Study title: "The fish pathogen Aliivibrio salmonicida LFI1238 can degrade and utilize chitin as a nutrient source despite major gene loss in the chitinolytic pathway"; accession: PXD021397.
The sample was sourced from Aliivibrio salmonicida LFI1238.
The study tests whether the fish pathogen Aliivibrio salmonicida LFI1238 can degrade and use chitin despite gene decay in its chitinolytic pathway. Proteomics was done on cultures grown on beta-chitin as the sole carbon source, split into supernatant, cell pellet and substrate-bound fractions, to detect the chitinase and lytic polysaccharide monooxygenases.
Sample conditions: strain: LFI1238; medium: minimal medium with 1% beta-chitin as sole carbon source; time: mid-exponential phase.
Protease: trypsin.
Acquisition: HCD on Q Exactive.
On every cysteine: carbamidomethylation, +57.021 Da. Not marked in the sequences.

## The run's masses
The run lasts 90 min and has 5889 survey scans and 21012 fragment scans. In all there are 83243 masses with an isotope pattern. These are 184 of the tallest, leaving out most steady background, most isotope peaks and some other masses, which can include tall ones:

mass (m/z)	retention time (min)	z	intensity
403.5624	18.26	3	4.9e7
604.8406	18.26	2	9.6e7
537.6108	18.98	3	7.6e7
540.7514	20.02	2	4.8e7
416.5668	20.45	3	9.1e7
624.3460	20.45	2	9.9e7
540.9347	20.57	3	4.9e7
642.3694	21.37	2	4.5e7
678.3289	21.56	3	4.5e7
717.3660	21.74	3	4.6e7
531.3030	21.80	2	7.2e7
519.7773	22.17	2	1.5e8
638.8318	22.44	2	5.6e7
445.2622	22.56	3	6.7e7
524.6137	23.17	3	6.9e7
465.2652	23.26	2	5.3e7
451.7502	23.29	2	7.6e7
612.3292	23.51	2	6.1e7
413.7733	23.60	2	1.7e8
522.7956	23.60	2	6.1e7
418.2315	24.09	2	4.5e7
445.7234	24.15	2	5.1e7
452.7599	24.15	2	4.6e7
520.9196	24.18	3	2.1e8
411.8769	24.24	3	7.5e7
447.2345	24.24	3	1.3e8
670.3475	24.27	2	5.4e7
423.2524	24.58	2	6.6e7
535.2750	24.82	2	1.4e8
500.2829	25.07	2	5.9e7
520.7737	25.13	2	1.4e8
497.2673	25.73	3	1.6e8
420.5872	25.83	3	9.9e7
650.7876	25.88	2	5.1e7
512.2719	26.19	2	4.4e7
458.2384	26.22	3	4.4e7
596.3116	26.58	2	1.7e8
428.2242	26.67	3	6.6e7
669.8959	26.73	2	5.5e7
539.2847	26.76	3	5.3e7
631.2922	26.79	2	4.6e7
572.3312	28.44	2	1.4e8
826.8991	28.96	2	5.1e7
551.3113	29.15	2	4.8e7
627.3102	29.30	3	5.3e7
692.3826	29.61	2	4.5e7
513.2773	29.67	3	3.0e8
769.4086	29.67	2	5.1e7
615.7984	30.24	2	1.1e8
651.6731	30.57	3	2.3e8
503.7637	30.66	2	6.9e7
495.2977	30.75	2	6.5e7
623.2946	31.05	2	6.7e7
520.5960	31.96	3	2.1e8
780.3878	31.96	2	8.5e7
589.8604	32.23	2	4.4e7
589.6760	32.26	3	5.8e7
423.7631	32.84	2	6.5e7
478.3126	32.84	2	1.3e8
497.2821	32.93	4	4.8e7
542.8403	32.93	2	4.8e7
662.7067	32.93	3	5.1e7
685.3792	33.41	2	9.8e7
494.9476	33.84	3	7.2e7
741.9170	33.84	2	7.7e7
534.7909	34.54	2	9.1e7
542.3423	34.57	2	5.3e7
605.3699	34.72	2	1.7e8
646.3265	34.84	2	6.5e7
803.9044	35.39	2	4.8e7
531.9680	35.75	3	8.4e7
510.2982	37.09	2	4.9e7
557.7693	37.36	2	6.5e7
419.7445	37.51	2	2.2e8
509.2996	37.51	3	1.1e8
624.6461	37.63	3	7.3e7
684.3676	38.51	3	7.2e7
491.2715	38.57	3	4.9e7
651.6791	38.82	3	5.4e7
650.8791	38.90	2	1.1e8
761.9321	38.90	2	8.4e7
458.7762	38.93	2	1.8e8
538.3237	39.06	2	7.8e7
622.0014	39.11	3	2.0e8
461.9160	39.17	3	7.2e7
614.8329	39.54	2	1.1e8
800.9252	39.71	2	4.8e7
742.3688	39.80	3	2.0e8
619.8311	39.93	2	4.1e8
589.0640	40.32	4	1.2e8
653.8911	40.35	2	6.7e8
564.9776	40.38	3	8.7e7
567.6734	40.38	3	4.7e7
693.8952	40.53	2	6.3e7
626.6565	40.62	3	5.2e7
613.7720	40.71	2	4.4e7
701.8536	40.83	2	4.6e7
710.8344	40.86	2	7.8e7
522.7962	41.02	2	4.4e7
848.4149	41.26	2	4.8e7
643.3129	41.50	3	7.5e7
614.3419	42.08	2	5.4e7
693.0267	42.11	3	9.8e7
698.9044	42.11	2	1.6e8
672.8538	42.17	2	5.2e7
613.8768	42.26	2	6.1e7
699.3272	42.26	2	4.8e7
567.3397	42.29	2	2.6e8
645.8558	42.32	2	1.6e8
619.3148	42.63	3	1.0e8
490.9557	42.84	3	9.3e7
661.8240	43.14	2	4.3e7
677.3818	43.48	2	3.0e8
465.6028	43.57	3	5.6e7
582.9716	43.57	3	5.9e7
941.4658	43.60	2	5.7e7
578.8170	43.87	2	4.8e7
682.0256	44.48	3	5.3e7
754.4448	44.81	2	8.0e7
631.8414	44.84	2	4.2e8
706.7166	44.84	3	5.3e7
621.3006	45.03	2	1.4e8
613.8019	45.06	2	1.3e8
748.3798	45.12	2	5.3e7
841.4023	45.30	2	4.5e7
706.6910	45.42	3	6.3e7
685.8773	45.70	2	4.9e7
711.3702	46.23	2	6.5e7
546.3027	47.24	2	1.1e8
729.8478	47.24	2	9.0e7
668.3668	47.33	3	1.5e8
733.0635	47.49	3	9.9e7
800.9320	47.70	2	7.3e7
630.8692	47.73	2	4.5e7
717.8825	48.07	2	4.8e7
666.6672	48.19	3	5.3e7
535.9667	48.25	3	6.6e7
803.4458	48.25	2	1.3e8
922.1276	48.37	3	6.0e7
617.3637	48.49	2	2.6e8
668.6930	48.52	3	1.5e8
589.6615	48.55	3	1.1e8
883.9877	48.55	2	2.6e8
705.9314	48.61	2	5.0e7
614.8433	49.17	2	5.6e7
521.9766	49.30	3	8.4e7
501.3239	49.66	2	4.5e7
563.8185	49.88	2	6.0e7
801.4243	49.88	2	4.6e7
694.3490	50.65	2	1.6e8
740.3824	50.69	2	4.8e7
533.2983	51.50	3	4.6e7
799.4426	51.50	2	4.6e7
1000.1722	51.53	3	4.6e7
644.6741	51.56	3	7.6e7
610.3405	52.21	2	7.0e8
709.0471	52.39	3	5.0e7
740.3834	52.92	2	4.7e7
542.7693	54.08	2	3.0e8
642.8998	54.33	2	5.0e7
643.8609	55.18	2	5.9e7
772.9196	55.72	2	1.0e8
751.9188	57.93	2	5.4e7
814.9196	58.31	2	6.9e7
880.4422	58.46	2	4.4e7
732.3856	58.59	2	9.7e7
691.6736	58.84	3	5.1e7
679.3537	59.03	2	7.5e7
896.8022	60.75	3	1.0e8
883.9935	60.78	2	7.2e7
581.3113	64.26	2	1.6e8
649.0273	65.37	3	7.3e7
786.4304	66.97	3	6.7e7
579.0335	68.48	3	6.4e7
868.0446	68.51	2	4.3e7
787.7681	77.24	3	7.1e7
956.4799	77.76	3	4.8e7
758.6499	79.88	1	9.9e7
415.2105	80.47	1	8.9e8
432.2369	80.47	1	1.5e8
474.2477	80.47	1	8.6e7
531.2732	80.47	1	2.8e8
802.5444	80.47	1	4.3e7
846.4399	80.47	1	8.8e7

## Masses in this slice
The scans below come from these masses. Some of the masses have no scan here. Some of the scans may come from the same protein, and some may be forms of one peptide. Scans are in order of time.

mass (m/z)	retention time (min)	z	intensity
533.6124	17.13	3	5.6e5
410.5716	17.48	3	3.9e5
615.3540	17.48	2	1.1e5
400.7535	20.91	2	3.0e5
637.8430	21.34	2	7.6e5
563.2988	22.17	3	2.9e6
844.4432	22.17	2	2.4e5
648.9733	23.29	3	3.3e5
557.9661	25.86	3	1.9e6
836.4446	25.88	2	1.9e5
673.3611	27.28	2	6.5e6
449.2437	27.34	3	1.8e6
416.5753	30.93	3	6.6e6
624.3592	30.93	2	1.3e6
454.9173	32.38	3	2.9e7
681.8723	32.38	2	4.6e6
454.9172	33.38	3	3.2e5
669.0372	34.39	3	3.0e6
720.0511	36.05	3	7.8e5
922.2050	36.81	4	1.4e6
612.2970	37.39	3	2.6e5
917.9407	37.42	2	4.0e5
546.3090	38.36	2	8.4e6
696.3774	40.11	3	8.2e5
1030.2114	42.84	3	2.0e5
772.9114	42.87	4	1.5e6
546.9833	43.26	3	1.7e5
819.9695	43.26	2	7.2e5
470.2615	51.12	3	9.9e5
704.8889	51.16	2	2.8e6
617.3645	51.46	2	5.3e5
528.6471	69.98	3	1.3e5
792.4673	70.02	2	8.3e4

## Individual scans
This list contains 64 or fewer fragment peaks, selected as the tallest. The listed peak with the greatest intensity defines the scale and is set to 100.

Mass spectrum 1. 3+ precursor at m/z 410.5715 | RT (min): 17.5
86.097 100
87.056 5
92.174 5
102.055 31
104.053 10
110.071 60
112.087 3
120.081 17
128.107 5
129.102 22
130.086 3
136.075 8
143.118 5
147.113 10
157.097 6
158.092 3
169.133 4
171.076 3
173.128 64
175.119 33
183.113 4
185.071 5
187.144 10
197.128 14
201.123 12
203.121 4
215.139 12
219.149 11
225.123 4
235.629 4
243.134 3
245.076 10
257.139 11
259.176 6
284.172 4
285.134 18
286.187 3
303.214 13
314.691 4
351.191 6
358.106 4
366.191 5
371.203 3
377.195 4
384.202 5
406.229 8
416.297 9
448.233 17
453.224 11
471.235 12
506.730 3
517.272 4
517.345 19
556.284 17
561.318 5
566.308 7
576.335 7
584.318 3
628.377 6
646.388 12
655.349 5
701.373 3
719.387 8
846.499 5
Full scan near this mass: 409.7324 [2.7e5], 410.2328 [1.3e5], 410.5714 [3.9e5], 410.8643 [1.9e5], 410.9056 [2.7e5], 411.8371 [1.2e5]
Peptide call: HFVSIETIKR
Certainty: 99%
From: beta-N-acetylhexosaminidase (VSAL_I2989, B6EGV7)
Explained peaks: 86.097 [imm. L/I] | 102.055 [imm. E] | 110.071 [imm. H] | 112.087 [imm. R-17] | 120.081 [imm. F] | 158.092 [y1-17] | 173.128 [int(SI-28)] | 175.119 [y1] | 183.113 [int(SI-18)] | 187.144 [int(TI-28)] | 197.128 [int(TI-18)] | 201.123 [int(SI)] | 215.139 [int(TI)] | 225.123 [int(IE-18)] | 243.134 [int(IE)] | 257.139 [a2] | 259.176 [y4(2+)] | 285.134 [b2] | 286.187 [y2-17] | 303.214 [y2] | 314.691 [y5-18(2+)] | 366.191 [b3-18] | 384.202 [b3] | 416.297 [y3] | 453.224 [b4-18] | 471.235 [b4] | 517.345 [y4] | 566.308 [b5-18] | 584.318 [b5] | 628.377 [y5-18] | 646.388 [y5] | 846.499 [y7]

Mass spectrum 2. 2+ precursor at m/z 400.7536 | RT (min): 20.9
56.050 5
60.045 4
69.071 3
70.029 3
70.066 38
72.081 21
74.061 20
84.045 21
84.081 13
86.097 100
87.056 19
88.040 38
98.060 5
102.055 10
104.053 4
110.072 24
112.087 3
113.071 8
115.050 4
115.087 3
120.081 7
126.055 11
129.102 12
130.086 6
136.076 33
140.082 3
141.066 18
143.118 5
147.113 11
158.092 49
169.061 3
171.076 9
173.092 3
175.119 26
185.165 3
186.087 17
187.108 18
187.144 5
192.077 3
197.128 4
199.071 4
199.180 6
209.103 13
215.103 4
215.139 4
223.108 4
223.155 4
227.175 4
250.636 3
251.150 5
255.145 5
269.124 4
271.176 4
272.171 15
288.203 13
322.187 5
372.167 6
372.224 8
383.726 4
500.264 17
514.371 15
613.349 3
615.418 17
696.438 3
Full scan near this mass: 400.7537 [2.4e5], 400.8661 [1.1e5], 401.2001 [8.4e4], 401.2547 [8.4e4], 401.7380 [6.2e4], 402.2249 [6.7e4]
Peptide call: NATLIIR
Certainty: 98%
From: beta-N-acetylhexosaminidase (VSAL_I2989, B6EGV7)
Explained peaks: 74.061 [imm. T] | 86.097 [imm. L/I] | 87.056 [a1] | 112.087 [imm. R-17] | 158.092 [a2] | 169.061 [b2-17] | 175.119 [y1] | 186.087 [b2] | 269.124 [b3-18] | 271.176 [y2-17] | 288.203 [y2] | 514.371 [y4] | 615.418 [y5]

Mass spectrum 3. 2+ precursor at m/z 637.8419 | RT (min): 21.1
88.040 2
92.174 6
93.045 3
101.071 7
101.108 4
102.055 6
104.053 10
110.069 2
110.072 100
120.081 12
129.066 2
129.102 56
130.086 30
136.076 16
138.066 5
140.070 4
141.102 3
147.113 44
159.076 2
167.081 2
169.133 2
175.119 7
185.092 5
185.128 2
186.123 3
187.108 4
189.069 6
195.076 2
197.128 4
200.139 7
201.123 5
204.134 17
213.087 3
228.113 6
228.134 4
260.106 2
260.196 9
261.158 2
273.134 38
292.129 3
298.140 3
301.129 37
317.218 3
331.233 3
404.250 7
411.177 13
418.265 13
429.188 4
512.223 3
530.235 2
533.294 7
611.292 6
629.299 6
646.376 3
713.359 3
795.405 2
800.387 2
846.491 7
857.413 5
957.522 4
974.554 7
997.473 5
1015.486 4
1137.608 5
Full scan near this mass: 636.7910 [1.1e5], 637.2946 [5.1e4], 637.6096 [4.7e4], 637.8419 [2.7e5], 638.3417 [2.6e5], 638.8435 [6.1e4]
Peptide call: HYQTVLDSAIK
Certainty: 99%
From: beta-N-acetylhexosaminidase (VSAL_I2989, B6EGV7)
Explained peaks: 88.040 [imm. D] | 101.071 [imm. Q] | 101.108 [imm. K] | 110.072 [imm. H] | 129.102 [y1-18] | 130.086 [y1-17] | 136.076 [imm. Y] | 147.113 [y1] | 159.076 [int(SA)] | 185.128 [int(AI)] | 201.123 [int(TV)] | 260.196 [y2] | 273.134 [a2] | 292.129 [int(YQ)] | 301.129 [b2] | 331.233 [y3] | 411.177 [b3-18] | 418.265 [y4] | 429.188 [b3] | 512.223 [b4-18] | 530.235 [b4] | 533.294 [y5] | 611.292 [b5-18] | 629.299 [b5] | 646.376 [y6] | 846.491 [y8] | 857.413 [b7] | 957.522 [y9-17] | 974.554 [y9] | 997.473 [b9-18] | 1015.486 [b9] | 1137.608 [y10]

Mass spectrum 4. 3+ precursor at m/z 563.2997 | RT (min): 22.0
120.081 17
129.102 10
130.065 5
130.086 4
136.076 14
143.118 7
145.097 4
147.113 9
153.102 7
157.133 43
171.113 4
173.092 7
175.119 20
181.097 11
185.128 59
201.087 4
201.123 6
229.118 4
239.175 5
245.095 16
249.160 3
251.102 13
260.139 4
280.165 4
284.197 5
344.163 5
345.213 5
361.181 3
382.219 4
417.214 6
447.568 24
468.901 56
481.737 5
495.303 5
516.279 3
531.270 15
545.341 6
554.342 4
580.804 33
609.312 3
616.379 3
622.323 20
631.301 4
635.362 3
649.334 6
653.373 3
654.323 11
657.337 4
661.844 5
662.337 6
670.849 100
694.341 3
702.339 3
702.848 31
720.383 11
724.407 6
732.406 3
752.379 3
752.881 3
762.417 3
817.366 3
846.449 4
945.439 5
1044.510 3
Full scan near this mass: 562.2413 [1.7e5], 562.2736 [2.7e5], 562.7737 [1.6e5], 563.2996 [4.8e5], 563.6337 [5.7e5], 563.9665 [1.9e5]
Peptide call: ALVPM(ox)VVEQTSRGER
Certainty: 99%
From: ATP-dependent Clp protease proteolytic subunit (clpP, B6EHK3)
Explained peaks: 157.133 [a2] | 175.119 [y1] | 181.097 [y3(2+)] | 185.128 [b2] | 284.197 [b3] | 344.163 [int(VPM(ox))] | 361.181 [y3] | 417.214 [y7(2+)] | 468.901 [y12(3+)] | 481.737 [y8(2+)] | 531.270 [y9(2+)] | 580.804 [y10(2+)] | 622.323 [y11-64(2+)] | 654.323 [y11(2+)] | 670.849 [y12-64(2+)] | 694.341 [y12-17(2+)] | 702.848 [y12(2+)] | 720.383 [y13-64(2+)] | 752.379 [y13(2+)] | 752.881 [y13(2+) M+1] | 945.439 [y8-17] | 1044.510 [y9-17]

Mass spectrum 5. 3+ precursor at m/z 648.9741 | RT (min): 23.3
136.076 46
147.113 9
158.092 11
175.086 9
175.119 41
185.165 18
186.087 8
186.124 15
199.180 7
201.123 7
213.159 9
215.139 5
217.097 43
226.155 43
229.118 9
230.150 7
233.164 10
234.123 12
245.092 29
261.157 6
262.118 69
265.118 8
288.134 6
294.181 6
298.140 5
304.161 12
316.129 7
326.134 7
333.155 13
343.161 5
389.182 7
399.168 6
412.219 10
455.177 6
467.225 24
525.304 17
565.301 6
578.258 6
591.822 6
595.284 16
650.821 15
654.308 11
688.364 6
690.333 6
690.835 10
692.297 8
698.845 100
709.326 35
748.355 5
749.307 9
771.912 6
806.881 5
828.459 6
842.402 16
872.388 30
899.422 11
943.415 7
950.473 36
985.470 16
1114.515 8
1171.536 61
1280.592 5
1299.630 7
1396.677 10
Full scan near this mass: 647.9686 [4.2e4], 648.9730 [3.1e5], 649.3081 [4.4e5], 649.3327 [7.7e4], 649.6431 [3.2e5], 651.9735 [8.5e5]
Peptide call: FNATDPKGELYNQYER
Certainty: 99%
From: beta-N-acetylhexosaminidase (VSAL_I2989, B6EGV7)
Explained peaks: 136.076 [imm. Y] | 158.092 [y1-17] | 175.119 [y1] | 186.087 [int(NA)] | 186.124 [int(KG)] | 226.155 [int(PK)] | 234.123 [a2] | 245.092 [b2-17] | 262.118 [b2] | 304.161 [y2] | 316.129 [b3-17] | 333.155 [b3] | 412.219 [int(PKGE)] | 467.225 [y3] | 525.304 [int(PKGEL)] | 578.258 [y4-17] | 595.284 [y4] | 688.364 [int(PKGELY)] | 690.333 [y11-17(2+)] | 690.835 [y11-17(2+) M+1] | 692.297 [y5-17] | 698.845 [y11(2+)] | 709.326 [y5] | 806.881 [y13(2+)] | 842.402 [y14(2+)] | 872.388 [y6] | 899.422 [y15(2+)] | 943.415 [b9-17] | 985.470 [y7] | 1114.515 [y8] | 1171.536 [y9] | 1299.630 [y10] | 1396.677 [y11]

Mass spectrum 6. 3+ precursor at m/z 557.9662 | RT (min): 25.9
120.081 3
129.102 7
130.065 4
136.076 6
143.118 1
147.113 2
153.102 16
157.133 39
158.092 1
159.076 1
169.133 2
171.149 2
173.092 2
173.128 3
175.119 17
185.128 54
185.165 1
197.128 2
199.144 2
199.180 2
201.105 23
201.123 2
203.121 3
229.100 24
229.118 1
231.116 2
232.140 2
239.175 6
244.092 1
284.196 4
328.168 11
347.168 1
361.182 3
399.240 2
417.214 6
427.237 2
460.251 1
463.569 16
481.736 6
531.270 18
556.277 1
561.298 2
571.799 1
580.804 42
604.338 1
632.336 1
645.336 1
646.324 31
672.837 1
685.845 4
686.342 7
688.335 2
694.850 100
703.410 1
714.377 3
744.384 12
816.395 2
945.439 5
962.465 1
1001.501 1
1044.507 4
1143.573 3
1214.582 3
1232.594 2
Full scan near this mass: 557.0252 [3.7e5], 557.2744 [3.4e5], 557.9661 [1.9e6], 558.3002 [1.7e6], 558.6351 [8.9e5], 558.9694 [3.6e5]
Against scan 4, the neutral mass is about 16.00 Da lighter. The peaks in common include scan 4's b2, b3, y1, y3, y7(2+), y8(2+), y9(2+) and y10(2+). Shifted by that mass, divided by the ion's charge: that scan's y11(2+) to 646.324, y12(2+) to 694.850, y12(3+) to 463.569, y13(2+) to 744.384.
Peptide call: ALVPMVVEQTSRGER
Certainty: 99%
From: ATP-dependent Clp protease proteolytic subunit (clpP, B6EHK3)
Explained peaks: 157.133 [a2] | 158.092 [y1-17] | 169.133 [int(VP-28)] | 171.149 [int(VV-28)] | 175.119 [y1] | 185.128 [b2] | 197.128 [int(VP)] | 199.144 [int(VV)] | 201.105 [int(PM-28)] | 201.123 [int(VE-28)] | 203.121 [int(MV-28)] | 229.100 [int(PM)] | 229.118 [int(VE)] | 231.116 [int(MV)] | 284.196 [b3] | 328.168 [int(VPM)] | 361.182 [y3] | 417.214 [y7(2+)] | 427.237 [int(VPMV)] | 463.569 [y12(3+)] | 481.736 [y8(2+)] | 531.270 [y9(2+)] | 556.277 [int(PMVVE)] | 571.799 [y10-18(2+)] | 580.804 [y10(2+)] | 646.324 [y11(2+)] | 685.845 [y12-18(2+)] | 686.342 [y12-17(2+)] | 688.335 [y6-17] | 694.850 [y12(2+)] | 744.384 [y13(2+)] | 816.395 [y7-17] | 945.439 [y8-17] | 962.465 [y8] | 1044.507 [y9-17] | 1143.573 [y10-17]

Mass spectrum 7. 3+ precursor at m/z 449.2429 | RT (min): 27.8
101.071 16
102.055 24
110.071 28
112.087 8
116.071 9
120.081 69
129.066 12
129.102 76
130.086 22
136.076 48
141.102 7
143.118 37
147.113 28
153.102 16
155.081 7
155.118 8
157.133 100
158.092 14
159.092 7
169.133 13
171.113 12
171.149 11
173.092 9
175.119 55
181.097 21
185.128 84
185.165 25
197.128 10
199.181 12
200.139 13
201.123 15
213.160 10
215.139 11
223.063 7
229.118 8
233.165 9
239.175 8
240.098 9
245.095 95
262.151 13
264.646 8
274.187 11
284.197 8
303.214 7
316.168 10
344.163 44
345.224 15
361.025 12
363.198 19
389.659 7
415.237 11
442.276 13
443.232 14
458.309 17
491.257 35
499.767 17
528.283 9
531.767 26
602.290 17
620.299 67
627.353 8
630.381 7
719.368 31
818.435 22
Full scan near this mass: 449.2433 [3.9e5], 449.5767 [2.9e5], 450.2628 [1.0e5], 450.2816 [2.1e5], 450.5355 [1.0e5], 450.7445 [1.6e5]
Relative to scan 4, this peptide measures about 342.17 Da lighter. Shared peaks include that scan's b2, b3 and y1. Moved by the same mass, divided by the ion's charge: that scan's y12(2+) to 531.767 (y9(2+) here).
Peptide call: ALVPM(ox)VVEQTSR
Certainty: 99%
From: ATP-dependent Clp protease proteolytic subunit (clpP, B6EHK3)
Explained peaks: 101.071 [imm. Q] | 102.055 [imm. E] | 112.087 [imm. R-17] | 157.133 [a2] | 158.092 [y1-17] | 175.119 [y1] | 185.128 [b2] | 262.151 [y2] | 284.197 [b3] | 344.163 [int(VPM(ox))] | 363.198 [y3] | 443.232 [int(VPM(ox)V)] | 491.257 [y4] | 499.767 [y9-64(2+)] | 528.283 [b5] | 531.767 [y9(2+)] | 602.290 [y5-18] | 620.299 [y5] | 627.353 [b6] | 719.368 [y6] | 818.435 [y7]

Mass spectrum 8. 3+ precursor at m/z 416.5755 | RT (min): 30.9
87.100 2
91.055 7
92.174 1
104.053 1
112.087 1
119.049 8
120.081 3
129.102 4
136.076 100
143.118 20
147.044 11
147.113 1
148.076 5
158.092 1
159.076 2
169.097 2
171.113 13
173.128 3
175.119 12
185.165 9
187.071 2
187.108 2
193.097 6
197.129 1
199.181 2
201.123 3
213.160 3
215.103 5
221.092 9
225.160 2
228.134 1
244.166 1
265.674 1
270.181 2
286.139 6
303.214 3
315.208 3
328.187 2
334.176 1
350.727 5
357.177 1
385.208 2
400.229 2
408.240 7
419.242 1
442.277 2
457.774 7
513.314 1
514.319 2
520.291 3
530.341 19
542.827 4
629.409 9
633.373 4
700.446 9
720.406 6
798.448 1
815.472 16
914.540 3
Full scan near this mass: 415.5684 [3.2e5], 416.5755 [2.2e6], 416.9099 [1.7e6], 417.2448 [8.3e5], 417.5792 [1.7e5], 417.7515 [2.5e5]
Peptide call: YGLVDAVLNKR
Certainty: 99%
From: ATP-dependent Clp protease proteolytic subunit (clpP, B6EHK3)
Explained peaks: 112.087 [imm. R-17] | 136.076 [imm. Y] | 143.118 [int(GL-28)] | 158.092 [y1-17] | 159.076 [int(DA-28)] | 171.113 [int(GL)] | 175.119 [y1] | 185.165 [int(LV-28)] | 187.071 [int(DA)] | 187.108 [int(VD-28)] | 193.097 [a2] | 213.160 [int(LV)] | 215.103 [int(VD)] | 221.092 [b2] | 228.134 [int(LN)] | 265.674 [y4(2+)] | 270.181 [int(GLV)] | 286.139 [int(VDA)] | 303.214 [y2] | 315.208 [y5(2+)] | 328.187 [int(LVD)] | 334.176 [b3] | 350.727 [y6(2+)] | 385.208 [int(GLVD)] | 400.229 [y3-17] | 408.240 [y7(2+)] | 457.774 [y8(2+)] | 513.314 [y4-17] | 514.319 [y9(2+)] | 530.341 [y4] | 542.827 [y10(2+)] | 629.409 [y5] | 700.446 [y6] | 798.448 [y7-17] | 815.472 [y7] | 914.540 [y8]

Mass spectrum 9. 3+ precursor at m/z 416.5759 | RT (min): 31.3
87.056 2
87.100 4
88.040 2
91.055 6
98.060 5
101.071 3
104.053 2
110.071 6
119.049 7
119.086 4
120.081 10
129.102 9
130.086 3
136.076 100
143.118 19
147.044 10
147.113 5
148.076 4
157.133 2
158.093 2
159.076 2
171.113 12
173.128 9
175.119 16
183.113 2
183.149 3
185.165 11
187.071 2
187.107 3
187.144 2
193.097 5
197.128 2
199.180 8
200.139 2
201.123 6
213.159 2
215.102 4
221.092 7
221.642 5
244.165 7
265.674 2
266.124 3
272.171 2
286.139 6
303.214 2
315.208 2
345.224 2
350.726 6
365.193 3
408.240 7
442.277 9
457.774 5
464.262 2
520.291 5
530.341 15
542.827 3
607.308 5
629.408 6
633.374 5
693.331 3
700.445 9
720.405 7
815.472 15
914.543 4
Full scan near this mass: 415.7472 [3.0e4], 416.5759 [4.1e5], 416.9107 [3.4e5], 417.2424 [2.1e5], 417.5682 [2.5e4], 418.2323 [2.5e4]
Same precursor as scan 8 and at about the same time. Shared peaks include that scan's y5(2+), y6, y6(2+), y7, y7(2+), y8, y8(2+) and y10(2+).
Peptide call: YGLVDAVLNKR
Certainty: 99%
From: ATP-dependent Clp protease proteolytic subunit (clpP, B6EHK3)
Explained peaks: 87.056 [imm. N] | 88.040 [imm. D] | 136.076 [imm. Y] | 143.118 [int(GL-28)] | 158.093 [y1-17] | 159.076 [int(DA-28)] | 171.113 [int(GL)] | 175.119 [y1] | 185.165 [int(LV-28)] | 187.071 [int(DA)] | 187.107 [int(VD-28)] | 193.097 [a2] | 213.159 [int(LV)] | 215.102 [int(VD)] | 221.092 [b2] | 265.674 [y4(2+)] | 286.139 [int(VDA)] | 303.214 [y2] | 315.208 [y5(2+)] | 350.726 [y6(2+)] | 408.240 [y7(2+)] | 457.774 [y8(2+)] | 530.341 [y4] | 542.827 [y10(2+)] | 629.408 [y5] | 700.445 [y6] | 815.472 [y7] | 914.543 [y8]

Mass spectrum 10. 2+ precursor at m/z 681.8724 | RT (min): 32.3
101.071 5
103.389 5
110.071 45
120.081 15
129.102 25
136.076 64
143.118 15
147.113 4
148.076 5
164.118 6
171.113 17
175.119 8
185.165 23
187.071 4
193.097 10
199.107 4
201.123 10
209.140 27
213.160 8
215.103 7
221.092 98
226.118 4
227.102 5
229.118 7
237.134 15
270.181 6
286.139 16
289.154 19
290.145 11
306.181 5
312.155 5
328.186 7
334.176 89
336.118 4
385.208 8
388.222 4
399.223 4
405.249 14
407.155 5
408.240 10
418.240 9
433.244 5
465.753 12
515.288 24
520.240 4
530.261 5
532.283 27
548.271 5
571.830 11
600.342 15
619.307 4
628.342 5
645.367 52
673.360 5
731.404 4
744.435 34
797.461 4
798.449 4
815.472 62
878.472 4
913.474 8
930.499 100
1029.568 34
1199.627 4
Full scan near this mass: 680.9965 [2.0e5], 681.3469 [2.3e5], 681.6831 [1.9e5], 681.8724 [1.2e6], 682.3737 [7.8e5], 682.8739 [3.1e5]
Relative to scan 9, the neutral mass is about 115.02 Da heavier. Recurring here: that scan's b2. Shifted by that mass: scan 9's y1 to 290.145 (y2 here), y2 to 418.240 (y3 here), y4 to 645.367 (y5 here), y5 to 744.435 (y6 here), y6 to 815.472 (y7 here).
Peptide call: YGLVDAVLNKRD
Certainty: 99%
From: ATP-dependent Clp protease proteolytic subunit (clpP, B6EHK3)
Explained peaks: 136.076 [imm. Y] | 143.118 [int(GL-28)] | 171.113 [int(GL)] | 185.165 [int(LV-28)] | 187.071 [int(DA)] | 193.097 [a2] | 213.160 [int(LV)] | 215.103 [int(VD)] | 221.092 [b2] | 270.181 [int(GLV)] | 286.139 [int(VDA)] | 290.145 [y2] | 306.181 [a3] | 328.186 [int(LVD)] | 334.176 [b3] | 385.208 [int(GLVD)] | 399.223 [int(LVDA)] | 405.249 [a4] | 408.240 [y7(2+)] | 418.240 [y3] | 433.244 [b4] | 465.753 [y8(2+)] | 515.288 [y9(2+)] | 530.261 [b5-18] | 532.283 [y4] | 548.271 [b5] | 571.830 [y10(2+)] | 600.342 [y11(2+)] | 619.307 [b6] | 628.342 [y5-17] | 645.367 [y5] | 673.360 [parent-17(2+)] | 744.435 [y6] | 797.461 [y7-18] | 798.449 [y7-17] | 815.472 [y7] | 913.474 [y8-17] | 930.499 [y8] | 1029.568 [y9]

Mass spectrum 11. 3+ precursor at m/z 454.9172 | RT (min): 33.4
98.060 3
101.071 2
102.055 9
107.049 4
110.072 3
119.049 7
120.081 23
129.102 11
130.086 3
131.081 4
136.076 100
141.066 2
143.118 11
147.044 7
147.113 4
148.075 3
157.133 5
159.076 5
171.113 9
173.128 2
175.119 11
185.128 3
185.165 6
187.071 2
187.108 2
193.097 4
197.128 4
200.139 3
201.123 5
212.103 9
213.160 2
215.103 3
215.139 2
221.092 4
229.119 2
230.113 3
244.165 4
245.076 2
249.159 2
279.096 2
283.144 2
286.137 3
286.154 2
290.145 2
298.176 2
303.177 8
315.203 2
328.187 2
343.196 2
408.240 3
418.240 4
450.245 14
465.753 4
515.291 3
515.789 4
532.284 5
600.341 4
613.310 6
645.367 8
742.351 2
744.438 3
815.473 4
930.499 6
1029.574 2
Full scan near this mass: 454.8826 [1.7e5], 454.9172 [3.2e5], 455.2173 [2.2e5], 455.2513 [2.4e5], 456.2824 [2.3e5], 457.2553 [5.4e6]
Same neutral mass as scan 10, in a different charge state. Shared peaks include scan 10's y6, y7, y7(2+), y8, y8(2+), y9, y9(2+) and y11(2+).
Peptide call: YGLVDAVLNKRD
Certainty: 99%
From: ATP-dependent Clp protease proteolytic subunit (clpP, B6EHK3)
Explained peaks: 136.076 [imm. Y] | 143.118 [int(GL-28)] | 171.113 [int(GL)] | 185.165 [int(LV-28)] | 187.071 [int(DA)] | 187.108 [int(VD-28)] | 193.097 [a2] | 213.160 [int(LV)] | 215.103 [int(VD)] | 221.092 [b2] | 286.137 [int(VDA)] | 290.145 [y2] | 328.187 [int(LVD)] | 408.240 [y7(2+)] | 418.240 [y3] | 465.753 [y8(2+)] | 515.291 [y9(2+)] | 532.284 [y4] | 600.341 [y11(2+)] | 645.367 [y5] | 744.438 [y6] | 815.473 [y7] | 930.499 [y8] | 1029.574 [y9]
Looks chimeric with: ASALYDEYFQR, charge 3, m/z 454.88; its peaks: 159.076 [b2] | 175.119 [y1] | 230.113 [b3] | 303.177 [y2] | 343.196 [b4] | 450.245 [y3] | 613.310 [y4] | 742.351 [y5]

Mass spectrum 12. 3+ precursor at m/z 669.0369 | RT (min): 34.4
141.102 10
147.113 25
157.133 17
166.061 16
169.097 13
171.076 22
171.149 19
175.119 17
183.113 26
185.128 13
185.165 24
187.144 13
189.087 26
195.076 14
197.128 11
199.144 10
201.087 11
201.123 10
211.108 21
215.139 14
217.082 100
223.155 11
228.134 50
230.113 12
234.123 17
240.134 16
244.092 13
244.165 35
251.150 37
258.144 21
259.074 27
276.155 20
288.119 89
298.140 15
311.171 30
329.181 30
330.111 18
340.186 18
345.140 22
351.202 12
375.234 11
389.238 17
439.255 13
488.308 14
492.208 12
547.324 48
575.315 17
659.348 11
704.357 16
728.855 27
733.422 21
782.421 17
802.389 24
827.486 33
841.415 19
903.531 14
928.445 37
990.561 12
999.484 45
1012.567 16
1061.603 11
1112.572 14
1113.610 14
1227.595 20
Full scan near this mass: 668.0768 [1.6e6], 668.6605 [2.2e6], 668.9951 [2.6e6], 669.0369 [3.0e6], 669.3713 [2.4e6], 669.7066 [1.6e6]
Peptide call: LNTLLAEHTGQPLEVIEK
Certainty: 99%
From: ATP-dependent Clp protease proteolytic subunit (clpP, B6EHK3)
Explained peaks: 147.113 [y1] | 211.108 [b2-17] | 228.134 [b2] | 258.144 [y2-18] | 276.155 [y2] | 311.171 [b3-18] | 329.181 [b3] | 340.186 [int(PLE)] | 389.238 [y3] | 439.255 [int(PLEV)] | 488.308 [y4] | 782.421 [y14(2+)] | 827.486 [y7] | 1012.567 [y9] | 1113.610 [y10]

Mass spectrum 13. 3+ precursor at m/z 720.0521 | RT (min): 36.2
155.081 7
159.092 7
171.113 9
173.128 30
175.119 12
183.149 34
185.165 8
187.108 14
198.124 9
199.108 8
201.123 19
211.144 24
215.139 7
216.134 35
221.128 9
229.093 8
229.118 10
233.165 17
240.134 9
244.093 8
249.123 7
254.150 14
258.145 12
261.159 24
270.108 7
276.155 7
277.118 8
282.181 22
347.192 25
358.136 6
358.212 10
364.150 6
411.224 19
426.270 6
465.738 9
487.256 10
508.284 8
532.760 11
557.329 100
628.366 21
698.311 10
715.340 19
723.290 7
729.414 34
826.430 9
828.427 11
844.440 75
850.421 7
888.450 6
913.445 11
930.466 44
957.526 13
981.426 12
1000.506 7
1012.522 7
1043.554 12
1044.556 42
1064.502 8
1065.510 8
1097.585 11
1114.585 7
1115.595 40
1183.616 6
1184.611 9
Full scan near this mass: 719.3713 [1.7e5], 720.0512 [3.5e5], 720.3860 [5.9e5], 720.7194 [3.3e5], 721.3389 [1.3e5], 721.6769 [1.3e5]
Peptide call: SKPIFENNIASIDTAPLAEK
Certainty: 99%
From: beta-N-acetylhexosaminidase (VSAL_I2989, B6EGV7)
Explained peaks: 173.128 [int(SI-28)] | 183.149 [int(PI-28)] | 198.124 [b2-18] | 199.108 [b2-17] | 201.123 [int(SI)] | 211.144 [int(PI)] | 216.134 [b2] | 229.093 [int(NN)] | 229.118 [int(ID)] | 233.165 [int(IF-28)] | 244.093 [int(EN)] | 249.123 [int(FE-28)] | 258.145 [y2-18] | 261.159 [int(IF)] | 276.155 [y2] | 277.118 [int(FE)] | 282.181 [int(APL)] | 347.192 [y3] | 358.136 [int(ENN)] | 358.212 [int(PIF)] | 411.224 [int(PLAE)] | 426.270 [b4] | 465.738 [b8(2+)] | 487.256 [int(PIFE)] | 557.329 [y5] | 628.366 [y6] | 715.340 [int(PIFENN)] | 729.414 [y7] | 826.430 [y8-18] | 844.440 [y8] | 913.445 [b8-17] | 930.466 [b8] | 957.526 [y9] | 1043.554 [b9] | 1044.556 [y10] | 1097.585 [y11-18] | 1114.585 [b10] | 1115.595 [y11] | 1183.616 [b11-18] | 1184.611 [b11-18 M+1]

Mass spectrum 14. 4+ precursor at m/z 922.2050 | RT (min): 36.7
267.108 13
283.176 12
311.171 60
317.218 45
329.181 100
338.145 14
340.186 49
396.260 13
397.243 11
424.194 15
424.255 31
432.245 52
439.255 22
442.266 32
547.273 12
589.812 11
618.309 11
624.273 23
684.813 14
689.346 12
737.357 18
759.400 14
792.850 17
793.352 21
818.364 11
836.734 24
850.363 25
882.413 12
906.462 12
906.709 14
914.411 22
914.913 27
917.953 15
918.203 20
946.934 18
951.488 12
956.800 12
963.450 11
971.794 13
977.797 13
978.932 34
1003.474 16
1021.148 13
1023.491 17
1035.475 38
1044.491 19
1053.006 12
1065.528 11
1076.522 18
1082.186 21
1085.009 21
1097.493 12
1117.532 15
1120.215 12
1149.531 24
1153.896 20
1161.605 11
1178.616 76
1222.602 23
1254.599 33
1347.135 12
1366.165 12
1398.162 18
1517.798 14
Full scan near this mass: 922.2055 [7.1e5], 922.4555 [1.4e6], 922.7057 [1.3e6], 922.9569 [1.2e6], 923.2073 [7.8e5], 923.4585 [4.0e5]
Peptide call: LNTLLAEHTGQPLEVIEKDTDRDNFM(ox)AADDAVK
Certainty: 99%
From: ATP-dependent Clp protease proteolytic subunit (clpP, B6EHK3)
Explained peaks: 267.108 [int(EH)] | 311.171 [b3-18] | 317.218 [y3] | 329.181 [b3] | 338.145 [int(AEH)] | 340.186 [int(PLE)] | 424.194 [int(HTGQ)] | 424.255 [b4-18] | 432.245 [y4] | 439.255 [int(PLEV)] | 442.266 [b4] | 547.273 [y5] | 589.812 [b11(2+)] | 618.309 [y6] | 684.813 [y12(2+)] | 689.346 [y7] | 759.400 [b14(2+)] | 792.850 [y14(2+)] | 793.352 [y14(2+) M+1] | 818.364 [y8-18] | 836.734 [y22(3+)] | 850.363 [y15(2+)] | 882.413 [y16-64(2+)] | 914.411 [y16(2+)] | 914.913 [y16(2+) M+1] | 917.953 [parent-17(4+)] | 918.203 [parent-17(4+) M+1] | 946.934 [y17-64(2+)] | 977.797 [y26(3+)] | 978.932 [y17(2+)] | 1003.474 [y18-64(2+)] | 1035.475 [y18(2+)] | 1044.491 [y28(3+)] | 1053.006 [y19-64(2+)] | 1082.186 [y29(3+)] | 1085.009 [y19(2+)] | 1097.493 [y10] | 1117.532 [y20-64(2+)] | 1149.531 [y20(2+)] | 1178.616 [b11] | 1222.602 [y22-64(2+)] | 1254.599 [y22(2+)] | 1347.135 [y24(2+)] | 1517.798 [b14]

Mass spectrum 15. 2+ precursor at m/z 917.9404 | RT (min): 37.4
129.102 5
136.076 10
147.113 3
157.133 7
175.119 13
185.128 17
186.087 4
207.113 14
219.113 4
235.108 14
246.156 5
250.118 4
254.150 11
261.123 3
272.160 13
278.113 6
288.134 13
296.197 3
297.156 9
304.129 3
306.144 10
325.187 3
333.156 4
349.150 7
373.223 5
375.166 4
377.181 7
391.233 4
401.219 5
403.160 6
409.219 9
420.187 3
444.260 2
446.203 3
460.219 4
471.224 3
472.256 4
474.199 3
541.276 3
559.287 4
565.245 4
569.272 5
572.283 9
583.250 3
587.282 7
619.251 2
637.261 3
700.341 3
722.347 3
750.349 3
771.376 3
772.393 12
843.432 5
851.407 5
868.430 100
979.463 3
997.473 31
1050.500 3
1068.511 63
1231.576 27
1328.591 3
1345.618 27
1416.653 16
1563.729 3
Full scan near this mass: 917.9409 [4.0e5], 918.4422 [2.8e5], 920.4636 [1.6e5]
Peptide call: LASFANYAEPAQYYAR
Certainty: 99%
From: beta-N-acetylhexosaminidase (VSAL_I2989, B6EGV7)
Explained peaks: 136.076 [imm. Y] | 157.133 [a2] | 175.119 [y1] | 185.128 [b2] | 186.087 [int(AN)] | 207.113 [int(SF-28)] | 219.113 [int(FA)] | 235.108 [int(SF)] | 246.156 [y2] | 250.118 [int(NY-28)] | 254.150 [b3-18] | 272.160 [b3] | 278.113 [int(NY)] | 288.134 [int(ASF-18)] | 297.156 [int(PAQ)] | 306.144 [int(ASF)] | 333.156 [int(FAN)] | 349.150 [int(ANY)] | 377.181 [int(ASFA)] | 401.219 [b4-18] | 409.219 [y3] | 420.187 [int(SFAN)] | 460.219 [int(PAQY)] | 472.256 [b5-18] | 572.283 [y4] | 587.282 [b6-17] | 700.341 [y5] | 750.349 [b7-17] | 771.376 [y6] | 851.407 [y7-17] | 868.430 [y7] | 979.463 [y8-18] | 997.473 [y8] | 1050.500 [y9-18] | 1068.511 [y9] | 1231.576 [y10] | 1328.591 [y11-17] | 1345.618 [y11] | 1416.653 [y12] | 1563.729 [y13]

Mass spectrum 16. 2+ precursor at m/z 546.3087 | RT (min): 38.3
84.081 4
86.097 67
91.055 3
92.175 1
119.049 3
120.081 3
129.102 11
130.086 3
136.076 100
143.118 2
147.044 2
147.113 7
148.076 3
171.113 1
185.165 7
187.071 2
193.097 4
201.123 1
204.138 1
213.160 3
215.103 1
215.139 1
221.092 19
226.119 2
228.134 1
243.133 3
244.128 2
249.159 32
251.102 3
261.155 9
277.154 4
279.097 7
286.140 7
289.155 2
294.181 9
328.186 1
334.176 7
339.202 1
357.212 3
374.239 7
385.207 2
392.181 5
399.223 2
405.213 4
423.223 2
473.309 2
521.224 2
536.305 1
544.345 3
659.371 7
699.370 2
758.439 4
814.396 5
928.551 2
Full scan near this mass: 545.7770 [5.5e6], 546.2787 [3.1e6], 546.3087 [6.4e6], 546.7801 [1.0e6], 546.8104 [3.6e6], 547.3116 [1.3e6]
Against scan 8, the neutral mass is about 156.10 Da lighter. Recurring here: scan 8's b2 and b3. Shifted by that mass: scan 8's y2 to 147.113 (y1 here), y4 to 374.239 (y3 here), y5 to 473.309 (y4 here), y6 to 544.345 (y5 here), y7 to 659.371 (y6 here).
Peptide call: YGLVDAVLNK
Certainty: 99%
From: ATP-dependent Clp protease proteolytic subunit (clpP, B6EHK3)
Explained peaks: 84.081 [imm. K-17] | 86.097 [imm. L/I] | 129.102 [y1-18] | 130.086 [y1-17] | 136.076 [imm. Y] | 143.118 [int(GL-28)] | 147.113 [y1] | 171.113 [int(GL)] | 185.165 [int(LV-28)] | 187.071 [int(DA)] | 193.097 [a2] | 213.160 [int(LV)] | 215.103 [int(VD)] | 221.092 [b2] | 228.134 [int(LN)] | 244.128 [y2-17] | 261.155 [y2] | 286.140 [int(VDA)] | 328.186 [int(LVD)] | 334.176 [b3] | 357.212 [y3-17] | 374.239 [y3] | 385.207 [int(GLVD)] | 399.223 [int(LVDA)] | 473.309 [y4] | 544.345 [y5] | 659.371 [y6] | 758.439 [y7] | 928.551 [y9]
Looks chimeric with: YIDYLEFK, charge 2, m/z 545.78; its peaks: 277.154 [b2] | 294.181 [y2] | 392.181 [b3] | 423.223 [y3] | 536.305 [y4] | 699.370 [y5] | 814.396 [y6]

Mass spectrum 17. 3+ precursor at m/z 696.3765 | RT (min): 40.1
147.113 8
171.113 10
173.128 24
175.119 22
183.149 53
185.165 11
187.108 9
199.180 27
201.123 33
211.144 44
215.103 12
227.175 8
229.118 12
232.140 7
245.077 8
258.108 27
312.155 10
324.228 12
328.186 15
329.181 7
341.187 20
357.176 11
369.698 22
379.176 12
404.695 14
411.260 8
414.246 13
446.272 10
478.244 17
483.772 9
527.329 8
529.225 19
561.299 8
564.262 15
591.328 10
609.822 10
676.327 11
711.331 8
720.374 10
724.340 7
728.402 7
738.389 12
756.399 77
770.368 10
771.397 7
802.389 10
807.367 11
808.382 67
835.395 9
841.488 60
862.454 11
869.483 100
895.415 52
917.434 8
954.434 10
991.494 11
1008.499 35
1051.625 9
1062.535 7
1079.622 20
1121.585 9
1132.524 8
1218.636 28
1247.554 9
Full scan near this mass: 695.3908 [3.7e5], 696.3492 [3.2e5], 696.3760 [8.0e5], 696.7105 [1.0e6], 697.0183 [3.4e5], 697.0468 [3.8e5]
Peptide call: RIEAQTGLPLLSPFSNSEK
Certainty: 99%
From: beta-N-acetylhexosaminidase (VSAL_I2989, B6EGV7)
Explained peaks: 147.113 [y1] | 171.113 [int(GL)] | 173.128 [int(LS-28)] | 183.149 [int(LP-28)] | 201.123 [int(LS)] | 211.144 [int(LP)] | 341.187 [b6-18(2+)] | 369.698 [b7-18(2+)] | 404.695 [y7(2+)] | 411.260 [int(PLLS)] | 483.772 [b9(2+)] | 561.299 [y10(2+)] | 564.262 [y5] | 609.822 [y11(2+)] | 711.331 [y6] | 728.402 [a7] | 738.389 [b7-18] | 756.399 [b7] | 808.382 [y7] | 841.488 [a8] | 869.483 [b8] | 895.415 [y8] | 1008.499 [y9] | 1051.625 [a10] | 1079.622 [b10] | 1121.585 [y10] | 1218.636 [y11]
Looks chimeric with: LIPTTNDLEQEDELVM(ox)GR, charge 3, m/z 697.01; its peaks: 175.119 [y1] | 227.175 [b2] | 232.140 [y2] | 324.228 [b3] | 379.176 [y3] | 478.244 [y4] | 591.328 [y5] | 720.374 [y6] | 835.395 [y7]

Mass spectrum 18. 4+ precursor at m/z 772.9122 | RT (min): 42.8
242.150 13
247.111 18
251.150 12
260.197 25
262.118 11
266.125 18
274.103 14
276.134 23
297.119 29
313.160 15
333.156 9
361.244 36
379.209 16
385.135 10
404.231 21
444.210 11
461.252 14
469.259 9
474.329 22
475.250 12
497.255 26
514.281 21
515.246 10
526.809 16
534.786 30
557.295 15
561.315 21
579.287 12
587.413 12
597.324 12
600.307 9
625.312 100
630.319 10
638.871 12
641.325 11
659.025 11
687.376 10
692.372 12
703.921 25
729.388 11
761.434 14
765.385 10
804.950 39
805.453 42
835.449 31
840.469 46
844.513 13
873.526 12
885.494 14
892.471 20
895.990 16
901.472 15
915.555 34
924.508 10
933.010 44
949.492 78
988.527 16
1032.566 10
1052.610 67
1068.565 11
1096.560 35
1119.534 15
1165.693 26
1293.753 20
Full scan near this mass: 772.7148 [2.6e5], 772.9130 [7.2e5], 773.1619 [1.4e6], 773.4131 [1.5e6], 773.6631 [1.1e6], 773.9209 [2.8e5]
Peptide call: VM(ox)IHQPLGGFQGQASDIQIHAQEILTIK
Certainty: 99%
From: ATP-dependent Clp protease proteolytic subunit (clpP, B6EHK3)
Explained peaks: 242.150 [int(IQ)] | 247.111 [b2] | 251.150 [int(IH)] | 260.197 [y2] | 262.118 [int(GGF)] | 266.125 [int(HQ)] | 274.103 [int(ASD)] | 276.134 [int(FQ)] | 313.160 [b5(2+)] | 333.156 [int(GFQ)] | 361.244 [y3] | 379.209 [int(IHQ)] | 444.210 [int(SDIQ)] | 469.259 [a4] | 474.329 [y4] | 475.250 [b9(2+)] | 497.255 [b4] | 526.809 [y9(2+)] | 561.315 [b5-64] | 587.413 [y5] | 625.312 [b5] | 638.871 [y11-17(2+)] | 641.325 [b12(2+)] | 703.921 [y12(2+)] | 761.434 [y13(2+)] | 804.950 [y14(2+)] | 805.453 [y14(2+) M+1] | 835.449 [b7] | 840.469 [y15(2+)] | 844.513 [y7] | 885.494 [b9-64] | 892.471 [b8] | 895.990 [y16-17(2+)] | 915.555 [y8] | 933.010 [y17(2+)] | 949.492 [b9] | 988.527 [y18-17(2+)] | 1032.566 [b10-64] | 1052.610 [y9] | 1068.565 [a10] | 1096.560 [b10] | 1165.693 [y10] | 1293.753 [y11]

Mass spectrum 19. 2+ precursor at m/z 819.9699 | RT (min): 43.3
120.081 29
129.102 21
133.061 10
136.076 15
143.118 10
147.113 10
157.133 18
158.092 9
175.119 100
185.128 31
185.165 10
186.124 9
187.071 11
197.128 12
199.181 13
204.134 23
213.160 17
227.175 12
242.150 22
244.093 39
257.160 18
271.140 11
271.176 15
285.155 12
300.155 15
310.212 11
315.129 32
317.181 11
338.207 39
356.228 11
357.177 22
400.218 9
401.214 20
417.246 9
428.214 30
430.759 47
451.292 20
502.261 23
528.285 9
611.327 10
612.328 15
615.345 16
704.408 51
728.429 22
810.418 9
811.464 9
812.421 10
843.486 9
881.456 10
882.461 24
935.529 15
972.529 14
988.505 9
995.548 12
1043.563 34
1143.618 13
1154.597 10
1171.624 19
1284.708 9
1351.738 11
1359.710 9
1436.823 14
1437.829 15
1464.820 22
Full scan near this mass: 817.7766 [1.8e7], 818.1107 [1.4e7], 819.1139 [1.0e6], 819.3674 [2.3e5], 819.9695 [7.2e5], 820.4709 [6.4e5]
Peptide call: (pyro)-QIILQAERPYGVIR
Certainty: 90%
From: beta-N-acetylhexosaminidase (VSAL_I2989, B6EGV7)
Explained peaks: 136.076 [imm. Y] | 158.092 [y1-17] | 175.119 [y1] | 197.128 [a2] | 271.176 [y2-17] | 310.212 [a3] | 338.207 [b3] | 430.759 [y7(2+)] | 451.292 [b4] | 704.408 [y6] | 811.464 [parent-17(2+)] | 843.486 [y7-17] | 935.529 [b8] | 972.529 [y8-17] | 1043.563 [y9-17] | 1171.624 [y10-17] | 1284.708 [y11-17] | 1351.738 [b12] | 1436.823 [a13] | 1437.829 [a13 M+1] | 1464.820 [b13]

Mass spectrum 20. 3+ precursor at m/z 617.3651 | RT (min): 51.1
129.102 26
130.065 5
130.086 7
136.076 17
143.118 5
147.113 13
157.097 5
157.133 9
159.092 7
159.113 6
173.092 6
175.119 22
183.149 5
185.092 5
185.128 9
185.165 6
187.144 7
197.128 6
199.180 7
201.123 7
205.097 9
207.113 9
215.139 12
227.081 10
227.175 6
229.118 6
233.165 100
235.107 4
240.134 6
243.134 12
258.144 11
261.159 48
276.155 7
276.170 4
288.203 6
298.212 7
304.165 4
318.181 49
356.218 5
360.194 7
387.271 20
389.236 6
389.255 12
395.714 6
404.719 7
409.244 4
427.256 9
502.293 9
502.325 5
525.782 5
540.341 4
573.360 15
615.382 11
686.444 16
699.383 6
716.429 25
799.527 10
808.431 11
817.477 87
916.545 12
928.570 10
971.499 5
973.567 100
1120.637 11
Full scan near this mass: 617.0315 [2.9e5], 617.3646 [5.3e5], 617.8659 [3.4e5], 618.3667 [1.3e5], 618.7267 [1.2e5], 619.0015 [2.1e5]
Peptide call: HKEVATAALELIAILEK at M+1
Certainty: 99%
From: beta-N-acetylhexosaminidase (VSAL_I2989, B6EGV7)
Explained peaks: 129.102 [y1-18] | 130.086 [y1-17] | 147.113 [y1] | 258.144 [y2-18] | 276.155 [y2] | 360.194 [b7-18(2+)] | 389.236 [y3] | 395.714 [b8-18(2+)] | 404.719 [b8(2+)] | 502.325 [y4] | 525.782 [b10(2+)] | 573.360 [y5] | 686.444 [y6] | 799.527 [y7] | 808.431 [b8] | 928.570 [y8]

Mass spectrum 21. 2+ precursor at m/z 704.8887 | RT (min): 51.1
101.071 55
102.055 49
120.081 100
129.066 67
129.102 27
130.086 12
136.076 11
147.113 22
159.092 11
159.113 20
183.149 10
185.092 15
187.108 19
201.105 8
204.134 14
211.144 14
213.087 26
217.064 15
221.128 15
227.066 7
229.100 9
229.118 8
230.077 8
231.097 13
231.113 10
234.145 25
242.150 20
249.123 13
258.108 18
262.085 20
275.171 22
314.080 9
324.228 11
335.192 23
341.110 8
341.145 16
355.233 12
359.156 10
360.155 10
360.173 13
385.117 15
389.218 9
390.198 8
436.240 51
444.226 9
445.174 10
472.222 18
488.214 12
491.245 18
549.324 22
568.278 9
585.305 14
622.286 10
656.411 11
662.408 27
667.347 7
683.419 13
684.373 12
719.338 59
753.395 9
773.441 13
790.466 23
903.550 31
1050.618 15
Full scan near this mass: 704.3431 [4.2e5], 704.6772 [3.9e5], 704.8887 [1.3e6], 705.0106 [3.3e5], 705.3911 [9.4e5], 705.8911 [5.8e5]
Peptide call: GAETFLQLITTSK
Certainty: 99%
From: beta-N-acetylhexosaminidase (VSAL_I2989, B6EGV7)
Explained peaks: 101.071 [a2] | 102.055 [imm. E] | 120.081 [imm. F] | 129.066 [b2] | 129.102 [y1-18] | 130.086 [y1-17] | 147.113 [y1] | 213.087 [int(ET-18)] | 221.128 [int(TF-28)] | 231.097 [int(ET)] | 231.113 [int(TF-18)] | 234.145 [y2] | 242.150 [int(LQ)] | 249.123 [int(TF)] | 258.108 [b3] | 335.192 [y3] | 341.145 [b4-18] | 355.233 [int(LQL)] | 359.156 [b4] | 389.218 [int(FLQ)] | 436.240 [y4] | 488.214 [b5-18] | 549.324 [y5] | 662.408 [y6] | 773.441 [y7-17] | 790.466 [y7] | 903.550 [y8] | 1050.618 [y9]

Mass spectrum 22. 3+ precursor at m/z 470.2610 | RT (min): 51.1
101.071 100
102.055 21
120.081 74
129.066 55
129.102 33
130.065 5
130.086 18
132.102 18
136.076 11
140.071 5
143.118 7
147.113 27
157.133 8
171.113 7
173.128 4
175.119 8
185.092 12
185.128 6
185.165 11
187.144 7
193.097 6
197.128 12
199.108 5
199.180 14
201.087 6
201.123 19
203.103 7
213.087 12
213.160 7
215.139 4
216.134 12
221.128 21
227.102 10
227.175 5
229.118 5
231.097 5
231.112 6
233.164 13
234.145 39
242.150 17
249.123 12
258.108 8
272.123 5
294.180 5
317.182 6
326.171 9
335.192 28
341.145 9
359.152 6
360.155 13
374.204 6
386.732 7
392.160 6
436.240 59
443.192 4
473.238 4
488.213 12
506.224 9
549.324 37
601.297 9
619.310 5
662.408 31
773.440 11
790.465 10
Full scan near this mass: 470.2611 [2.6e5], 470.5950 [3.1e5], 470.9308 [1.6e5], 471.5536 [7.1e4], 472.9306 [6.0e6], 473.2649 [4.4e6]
Same neutral mass as scan 21, at another charge and at about the same time. Recurring here: scan 21's b4, y1, y2, y3, y4, y5, y6 and y7.
Peptide call: GAETFLQLITTSK
Certainty: 99%
From: beta-N-acetylhexosaminidase (VSAL_I2989, B6EGV7)
Explained peaks: 101.071 [a2] | 102.055 [imm. E] | 120.081 [imm. F] | 129.066 [b2] | 129.102 [y1-18] | 130.086 [y1-17] | 147.113 [y1] | 185.092 [int(TT-18)] | 187.144 [int(IT-28)] | 197.128 [int(IT-18)] | 199.180 [int(LI-28)] | 201.087 [int(AE)] | 203.103 [int(TT)] | 213.087 [int(ET-18)] | 215.139 [int(IT)] | 216.134 [y2-18] | 221.128 [int(TF-28)] | 227.175 [int(LI)] | 231.097 [int(ET)] | 231.112 [int(TF-18)] | 234.145 [y2] | 242.150 [int(LQ)] | 249.123 [int(TF)] | 258.108 [b3] | 317.182 [y3-18] | 335.192 [y3] | 341.145 [b4-18] | 359.152 [b4] | 386.732 [y7-18(2+)] | 436.240 [y4] | 488.213 [b5-18] | 506.224 [b5] | 549.324 [y5] | 601.297 [b6-18] | 619.310 [b6] | 662.408 [y6] | 773.440 [y7-17] | 790.465 [y7]

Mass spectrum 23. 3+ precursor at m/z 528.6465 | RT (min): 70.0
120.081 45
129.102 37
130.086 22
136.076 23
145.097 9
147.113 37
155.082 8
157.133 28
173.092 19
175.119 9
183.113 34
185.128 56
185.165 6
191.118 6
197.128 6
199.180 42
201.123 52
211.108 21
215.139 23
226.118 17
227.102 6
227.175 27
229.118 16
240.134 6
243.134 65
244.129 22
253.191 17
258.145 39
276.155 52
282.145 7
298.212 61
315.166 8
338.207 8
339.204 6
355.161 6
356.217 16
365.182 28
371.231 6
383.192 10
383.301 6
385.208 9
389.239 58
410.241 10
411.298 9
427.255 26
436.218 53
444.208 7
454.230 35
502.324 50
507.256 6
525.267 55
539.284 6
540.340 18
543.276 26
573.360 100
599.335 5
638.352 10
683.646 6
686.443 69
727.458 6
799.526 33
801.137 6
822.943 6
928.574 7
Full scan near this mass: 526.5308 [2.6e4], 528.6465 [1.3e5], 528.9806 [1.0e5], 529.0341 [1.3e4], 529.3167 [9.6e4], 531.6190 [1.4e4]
Peptide call: EVATAALELIAILEK
Certainty: 99%
From: beta-N-acetylhexosaminidase (VSAL_I2989, B6EGV7)
Explained peaks: 129.102 [y1-18] | 130.086 [y1-17] | 145.097 [int(AT-28)] | 147.113 [y1] | 155.082 [int(AT-18)] | 157.133 [int(AL-28)] | 173.092 [int(AT)] | 185.128 [int(AL)] | 199.180 [int(LI-28)] | 201.123 [a2] | 211.108 [b2-18] | 215.139 [int(LE-28)] | 226.118 [int(ATA-18)] | 227.175 [int(LI)] | 229.118 [b2] | 243.134 [int(LE)] | 244.129 [int(ATA)] | 258.145 [y2-18] | 276.155 [y2] | 282.145 [b3-18] | 298.212 [int(LIA)] | 315.166 [int(ATAA)] | 338.207 [int(LEL-18)] | 356.217 [int(LEL)] | 371.231 [y3-18] | 383.192 [b4-18] | 385.208 [int(AALE)] | 389.239 [y3] | 411.298 [int(LIAI)] | 427.255 [int(ALEL)] | 454.230 [b5-18] | 502.324 [y4] | 525.267 [b6-18] | 543.276 [b6] | 573.360 [y5] | 638.352 [b7-18] | 686.443 [y6] | 799.526 [y7] | 928.574 [y8]

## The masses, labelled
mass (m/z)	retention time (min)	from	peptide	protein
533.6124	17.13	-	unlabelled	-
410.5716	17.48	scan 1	HFVSIETIKR	beta-N-acetylhexosaminidase (B6EGV7)
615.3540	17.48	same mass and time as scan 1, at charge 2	HFVSIETIKR	beta-N-acetylhexosaminidase (B6EGV7)
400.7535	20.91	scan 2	NATLIIR	beta-N-acetylhexosaminidase (B6EGV7)
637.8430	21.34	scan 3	HYQTVLDSAIK	beta-N-acetylhexosaminidase (B6EGV7)
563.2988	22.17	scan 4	ALVPM(ox)VVEQTSRGER	clpP
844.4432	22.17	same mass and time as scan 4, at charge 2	ALVPM(ox)VVEQTSRGER	clpP
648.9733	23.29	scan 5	FNATDPKGELYNQYER	beta-N-acetylhexosaminidase (B6EGV7)
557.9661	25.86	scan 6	ALVPMVVEQTSRGER	clpP
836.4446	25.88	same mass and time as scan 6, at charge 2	ALVPMVVEQTSRGER	clpP
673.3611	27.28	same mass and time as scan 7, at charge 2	ALVPM(ox)VVEQTSR	clpP
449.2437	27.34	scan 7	ALVPM(ox)VVEQTSR	clpP
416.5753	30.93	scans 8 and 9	YGLVDAVLNKR	clpP
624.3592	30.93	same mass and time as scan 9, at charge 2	YGLVDAVLNKR	clpP
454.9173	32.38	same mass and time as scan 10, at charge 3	YGLVDAVLNKRD	clpP
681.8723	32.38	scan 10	YGLVDAVLNKRD	clpP
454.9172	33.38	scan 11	YGLVDAVLNKRD	clpP
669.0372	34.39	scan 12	LNTLLAEHTGQPLEVIEK	clpP
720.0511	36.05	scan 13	SKPIFENNIASIDTAPLAEK	beta-N-acetylhexosaminidase (B6EGV7)
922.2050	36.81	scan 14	LNTLLAEHTGQPLEVIEKDTDRDNFM(ox)AADDAVK	clpP
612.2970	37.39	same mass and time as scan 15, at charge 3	LASFANYAEPAQYYAR	beta-N-acetylhexosaminidase (B6EGV7)
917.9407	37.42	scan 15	LASFANYAEPAQYYAR	beta-N-acetylhexosaminidase (B6EGV7)
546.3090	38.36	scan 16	YGLVDAVLNK	clpP
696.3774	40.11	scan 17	RIEAQTGLPLLSPFSNSEK	beta-N-acetylhexosaminidase (B6EGV7)
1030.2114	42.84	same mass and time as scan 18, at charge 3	VM(ox)IHQPLGGFQGQASDIQIHAQEILTIK	clpP
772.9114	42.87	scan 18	VM(ox)IHQPLGGFQGQASDIQIHAQEILTIK	clpP
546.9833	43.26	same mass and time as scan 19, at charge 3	(pyro)-QIILQAERPYGVIR	beta-N-acetylhexosaminidase (B6EGV7)
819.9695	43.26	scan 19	(pyro)-QIILQAERPYGVIR	beta-N-acetylhexosaminidase (B6EGV7)
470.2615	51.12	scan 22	GAETFLQLITTSK	beta-N-acetylhexosaminidase (B6EGV7)
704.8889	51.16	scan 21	GAETFLQLITTSK	beta-N-acetylhexosaminidase (B6EGV7)
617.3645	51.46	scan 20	HKEVATAALELIAILEK at M+1	beta-N-acetylhexosaminidase (B6EGV7)
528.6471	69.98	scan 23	EVATAALELIAILEK	beta-N-acetylhexosaminidase (B6EGV7)
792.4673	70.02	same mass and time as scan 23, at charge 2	EVATAALELIAILEK	beta-N-acetylhexosaminidase (B6EGV7)

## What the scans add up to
- Scans 1, 2, 3, 5, 13, 15, 17, 19, 20, 21, 22 and 23: 11 peptides of beta-N-acetylhexosaminidase (VSAL_I2989, B6EGV7). These scans cover residues 72-97, 123-149, 177-186, 643-658, 663-678 and 716-763 of its 807 residues.
- Scans 4, 6, 7, 8, 9, 10, 11, 12, 14, 16 and 18: 8 peptides of ATP-dependent Clp protease proteolytic subunit (clpP, B6EHK3). These scans cover residues 15-29, 133-160 and 163-207 of its 207 residues.